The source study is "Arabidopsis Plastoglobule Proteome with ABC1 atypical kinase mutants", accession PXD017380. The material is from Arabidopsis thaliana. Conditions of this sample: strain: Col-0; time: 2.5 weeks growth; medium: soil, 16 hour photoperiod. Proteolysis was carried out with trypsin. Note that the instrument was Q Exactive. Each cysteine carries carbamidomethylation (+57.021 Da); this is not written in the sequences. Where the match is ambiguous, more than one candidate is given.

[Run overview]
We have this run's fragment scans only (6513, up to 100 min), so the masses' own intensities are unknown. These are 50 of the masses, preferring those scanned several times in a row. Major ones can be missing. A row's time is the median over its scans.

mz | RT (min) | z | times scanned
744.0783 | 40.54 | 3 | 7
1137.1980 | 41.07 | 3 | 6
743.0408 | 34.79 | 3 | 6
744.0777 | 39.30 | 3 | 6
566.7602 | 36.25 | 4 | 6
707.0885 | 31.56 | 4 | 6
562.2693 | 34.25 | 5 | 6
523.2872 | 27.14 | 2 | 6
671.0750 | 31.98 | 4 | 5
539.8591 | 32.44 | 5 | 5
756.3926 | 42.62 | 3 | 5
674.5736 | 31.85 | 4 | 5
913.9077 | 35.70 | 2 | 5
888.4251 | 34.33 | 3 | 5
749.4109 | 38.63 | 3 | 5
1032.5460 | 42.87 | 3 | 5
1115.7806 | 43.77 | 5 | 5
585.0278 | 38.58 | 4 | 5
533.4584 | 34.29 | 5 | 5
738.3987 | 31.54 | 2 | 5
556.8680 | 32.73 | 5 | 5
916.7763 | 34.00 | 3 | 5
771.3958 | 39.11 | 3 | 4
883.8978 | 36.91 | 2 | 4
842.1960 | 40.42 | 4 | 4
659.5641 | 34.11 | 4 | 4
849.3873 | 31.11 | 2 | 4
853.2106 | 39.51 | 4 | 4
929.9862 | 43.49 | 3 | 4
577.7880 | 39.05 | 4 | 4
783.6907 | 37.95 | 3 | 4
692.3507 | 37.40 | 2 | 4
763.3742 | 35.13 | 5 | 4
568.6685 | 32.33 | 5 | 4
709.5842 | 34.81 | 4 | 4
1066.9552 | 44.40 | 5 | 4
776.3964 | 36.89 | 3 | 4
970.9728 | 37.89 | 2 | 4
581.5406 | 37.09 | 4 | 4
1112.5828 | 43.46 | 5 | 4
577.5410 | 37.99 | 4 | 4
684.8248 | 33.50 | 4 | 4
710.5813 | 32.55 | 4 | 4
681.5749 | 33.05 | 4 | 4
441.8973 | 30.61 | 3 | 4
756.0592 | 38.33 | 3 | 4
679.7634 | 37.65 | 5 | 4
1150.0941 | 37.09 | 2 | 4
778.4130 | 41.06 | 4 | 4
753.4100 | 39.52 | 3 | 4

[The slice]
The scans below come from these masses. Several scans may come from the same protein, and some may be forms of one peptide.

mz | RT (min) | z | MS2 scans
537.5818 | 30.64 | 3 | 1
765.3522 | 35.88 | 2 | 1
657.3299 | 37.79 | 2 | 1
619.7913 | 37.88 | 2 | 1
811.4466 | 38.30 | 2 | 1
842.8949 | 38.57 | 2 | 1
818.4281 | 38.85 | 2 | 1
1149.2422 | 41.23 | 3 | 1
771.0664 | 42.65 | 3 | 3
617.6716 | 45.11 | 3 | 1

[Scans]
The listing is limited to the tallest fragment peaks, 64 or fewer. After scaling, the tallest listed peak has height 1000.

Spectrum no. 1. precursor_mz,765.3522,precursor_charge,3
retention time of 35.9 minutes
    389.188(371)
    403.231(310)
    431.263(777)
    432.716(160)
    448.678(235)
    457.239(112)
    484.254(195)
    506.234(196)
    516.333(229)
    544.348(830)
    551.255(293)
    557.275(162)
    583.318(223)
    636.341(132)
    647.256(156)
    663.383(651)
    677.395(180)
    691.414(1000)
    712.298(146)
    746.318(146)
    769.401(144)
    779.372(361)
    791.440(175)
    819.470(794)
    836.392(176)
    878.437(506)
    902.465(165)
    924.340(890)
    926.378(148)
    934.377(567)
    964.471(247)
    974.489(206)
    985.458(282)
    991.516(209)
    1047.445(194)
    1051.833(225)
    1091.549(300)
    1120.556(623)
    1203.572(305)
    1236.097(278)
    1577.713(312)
Leading candidate: unassigned

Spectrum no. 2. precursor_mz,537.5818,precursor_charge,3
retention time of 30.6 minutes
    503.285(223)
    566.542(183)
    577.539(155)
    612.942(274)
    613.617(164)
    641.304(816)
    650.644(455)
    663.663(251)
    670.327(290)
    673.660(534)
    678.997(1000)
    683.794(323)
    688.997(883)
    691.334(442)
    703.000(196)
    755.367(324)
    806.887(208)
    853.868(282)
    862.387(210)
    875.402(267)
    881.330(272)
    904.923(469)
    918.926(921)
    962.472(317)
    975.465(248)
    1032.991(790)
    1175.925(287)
Leading candidate: unknown

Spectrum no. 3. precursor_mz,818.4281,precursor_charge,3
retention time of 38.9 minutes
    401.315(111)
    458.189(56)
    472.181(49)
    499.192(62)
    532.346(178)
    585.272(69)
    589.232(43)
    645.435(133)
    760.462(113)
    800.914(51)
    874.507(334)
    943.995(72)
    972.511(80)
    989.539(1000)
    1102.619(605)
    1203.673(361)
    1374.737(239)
Leading candidate: unassigned

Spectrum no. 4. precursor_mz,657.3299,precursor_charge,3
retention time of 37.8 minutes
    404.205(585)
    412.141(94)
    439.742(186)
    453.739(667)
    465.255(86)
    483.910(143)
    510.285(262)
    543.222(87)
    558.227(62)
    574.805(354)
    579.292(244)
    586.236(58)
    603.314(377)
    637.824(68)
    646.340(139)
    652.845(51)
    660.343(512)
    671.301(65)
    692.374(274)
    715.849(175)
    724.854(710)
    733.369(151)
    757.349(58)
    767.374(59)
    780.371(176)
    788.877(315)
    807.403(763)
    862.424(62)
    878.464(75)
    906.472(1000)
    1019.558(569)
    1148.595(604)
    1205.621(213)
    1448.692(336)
Leading candidate: no reliable match

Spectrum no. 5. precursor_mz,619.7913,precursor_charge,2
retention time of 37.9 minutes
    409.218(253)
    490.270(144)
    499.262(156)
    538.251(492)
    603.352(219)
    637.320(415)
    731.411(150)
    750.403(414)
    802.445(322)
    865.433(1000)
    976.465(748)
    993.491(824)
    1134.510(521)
Leading candidate: NMQDLVEDFK (secure)
Source protein: Keratin, type II cytoskeletal 5 (KRT5, P13647, Homo sapiens) (or a close relative), a common contaminant
Assignments:
538.251: y4
637.320: y5
750.403: y6
865.433: y7
993.491: y8
976.465: y8-NH3

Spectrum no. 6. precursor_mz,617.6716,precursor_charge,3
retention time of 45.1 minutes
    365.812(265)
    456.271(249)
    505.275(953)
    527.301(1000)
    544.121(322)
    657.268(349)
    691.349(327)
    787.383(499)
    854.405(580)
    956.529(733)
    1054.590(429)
Leading candidate: SLTVLEGLALYADPNFK (uncertain)
Source protein: Protein ACTIVITY OF BC1 COMPLEX KINASE 3, chloroplastic (ABC1K3, Q9MA15), if the peptide is right
Assignments:
505.275: y4
691.349: y6
854.405: y7

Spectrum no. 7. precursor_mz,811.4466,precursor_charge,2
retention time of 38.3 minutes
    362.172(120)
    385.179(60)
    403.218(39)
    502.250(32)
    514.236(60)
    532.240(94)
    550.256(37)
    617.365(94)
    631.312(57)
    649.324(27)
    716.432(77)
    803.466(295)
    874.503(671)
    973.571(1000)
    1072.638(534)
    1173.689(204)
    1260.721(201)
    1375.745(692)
Leading candidate: FDVTSLDFRPRIR (uncertain)
Source protein: Uncharacterized protein T4M14.16 (T4M14.16, Q94HW1), if the peptide is right
Assignments:
1072.638: y8
1260.721: y10
362.172: b3
550.256: b5
532.240: b5-H2O

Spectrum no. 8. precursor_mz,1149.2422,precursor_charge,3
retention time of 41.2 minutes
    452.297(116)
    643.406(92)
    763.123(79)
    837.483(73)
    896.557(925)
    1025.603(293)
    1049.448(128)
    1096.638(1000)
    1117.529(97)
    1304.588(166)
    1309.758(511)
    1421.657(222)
Leading candidate: LVSEGDSM(ox)VDSSVVDSVDADINVAEPGVVVVGAAK (uncertain)
Source protein: Translocase of chloroplast 159, chloroplastic (TOC159, O81283), if the peptide is right
Assignments:
896.557: y10
1025.603: y11
1096.638: y12
1309.758: y14
1049.448: b10
1421.657: b14

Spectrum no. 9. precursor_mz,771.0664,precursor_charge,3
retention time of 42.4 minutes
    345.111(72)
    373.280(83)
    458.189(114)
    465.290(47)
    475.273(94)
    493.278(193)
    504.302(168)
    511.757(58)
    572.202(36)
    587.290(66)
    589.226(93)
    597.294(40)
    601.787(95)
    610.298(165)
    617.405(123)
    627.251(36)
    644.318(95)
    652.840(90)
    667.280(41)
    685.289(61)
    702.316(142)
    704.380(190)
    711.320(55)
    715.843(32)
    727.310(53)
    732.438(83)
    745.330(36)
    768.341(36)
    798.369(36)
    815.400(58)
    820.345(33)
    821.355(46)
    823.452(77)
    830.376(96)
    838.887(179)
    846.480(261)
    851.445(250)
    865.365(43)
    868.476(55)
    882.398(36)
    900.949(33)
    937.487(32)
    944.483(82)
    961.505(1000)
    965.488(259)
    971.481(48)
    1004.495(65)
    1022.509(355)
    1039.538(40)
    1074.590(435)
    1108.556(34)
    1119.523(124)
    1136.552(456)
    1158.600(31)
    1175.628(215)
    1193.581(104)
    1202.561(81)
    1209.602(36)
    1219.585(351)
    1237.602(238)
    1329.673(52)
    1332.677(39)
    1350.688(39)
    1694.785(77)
Leading candidate: unknown

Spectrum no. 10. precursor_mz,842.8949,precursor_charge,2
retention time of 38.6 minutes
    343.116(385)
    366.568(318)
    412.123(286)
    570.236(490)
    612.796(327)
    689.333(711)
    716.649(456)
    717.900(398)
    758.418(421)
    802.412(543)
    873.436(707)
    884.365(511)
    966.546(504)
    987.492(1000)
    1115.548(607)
Leading candidate: (pyro)-QCANLQNAIADAEQR (probable)
Source protein: Keratin, type II cytoskeletal 5 (KRT5, P13647, Homo sapiens) (or a close relative), a common contaminant
Assignments:
689.333: y6
802.412: y7
873.436: y8
987.492: y9
1115.548: y10
570.236: b5

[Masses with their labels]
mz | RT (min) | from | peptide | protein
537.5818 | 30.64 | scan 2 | unknown | -
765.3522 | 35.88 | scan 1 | unknown | -
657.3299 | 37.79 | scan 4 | unknown | -
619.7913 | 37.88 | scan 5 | NMQDLVEDFK | KRT5 of Homo sapiens (or a close relative), a contaminant
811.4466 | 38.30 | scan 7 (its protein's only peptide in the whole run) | FDVTSLDFRPRIR (only a guess) | T4M14.16, if the peptide is right (rests on one peptide)
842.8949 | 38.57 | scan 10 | (pyro)-QCANLQNAIADAEQR | KRT5 of Homo sapiens (or a close relative), a contaminant
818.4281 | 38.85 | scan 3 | unknown | -
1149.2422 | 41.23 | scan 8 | LVSEGDSM(ox)VDSSVVDSVDADINVAEPGVVVVGAAK (uncertain) | TOC159, if the peptide is right
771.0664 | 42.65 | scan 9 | unknown | -
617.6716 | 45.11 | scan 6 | SLTVLEGLALYADPNFK (uncertain) | ABC1K3, if the peptide is right

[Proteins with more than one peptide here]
- Scans 5 and 10: 2 peptides of Keratin, type II cytoskeletal 5 (KRT5, P13647, Homo sapiens), a common contaminant. These scans cover residues 246-255 and 406-420 of its 590 residues.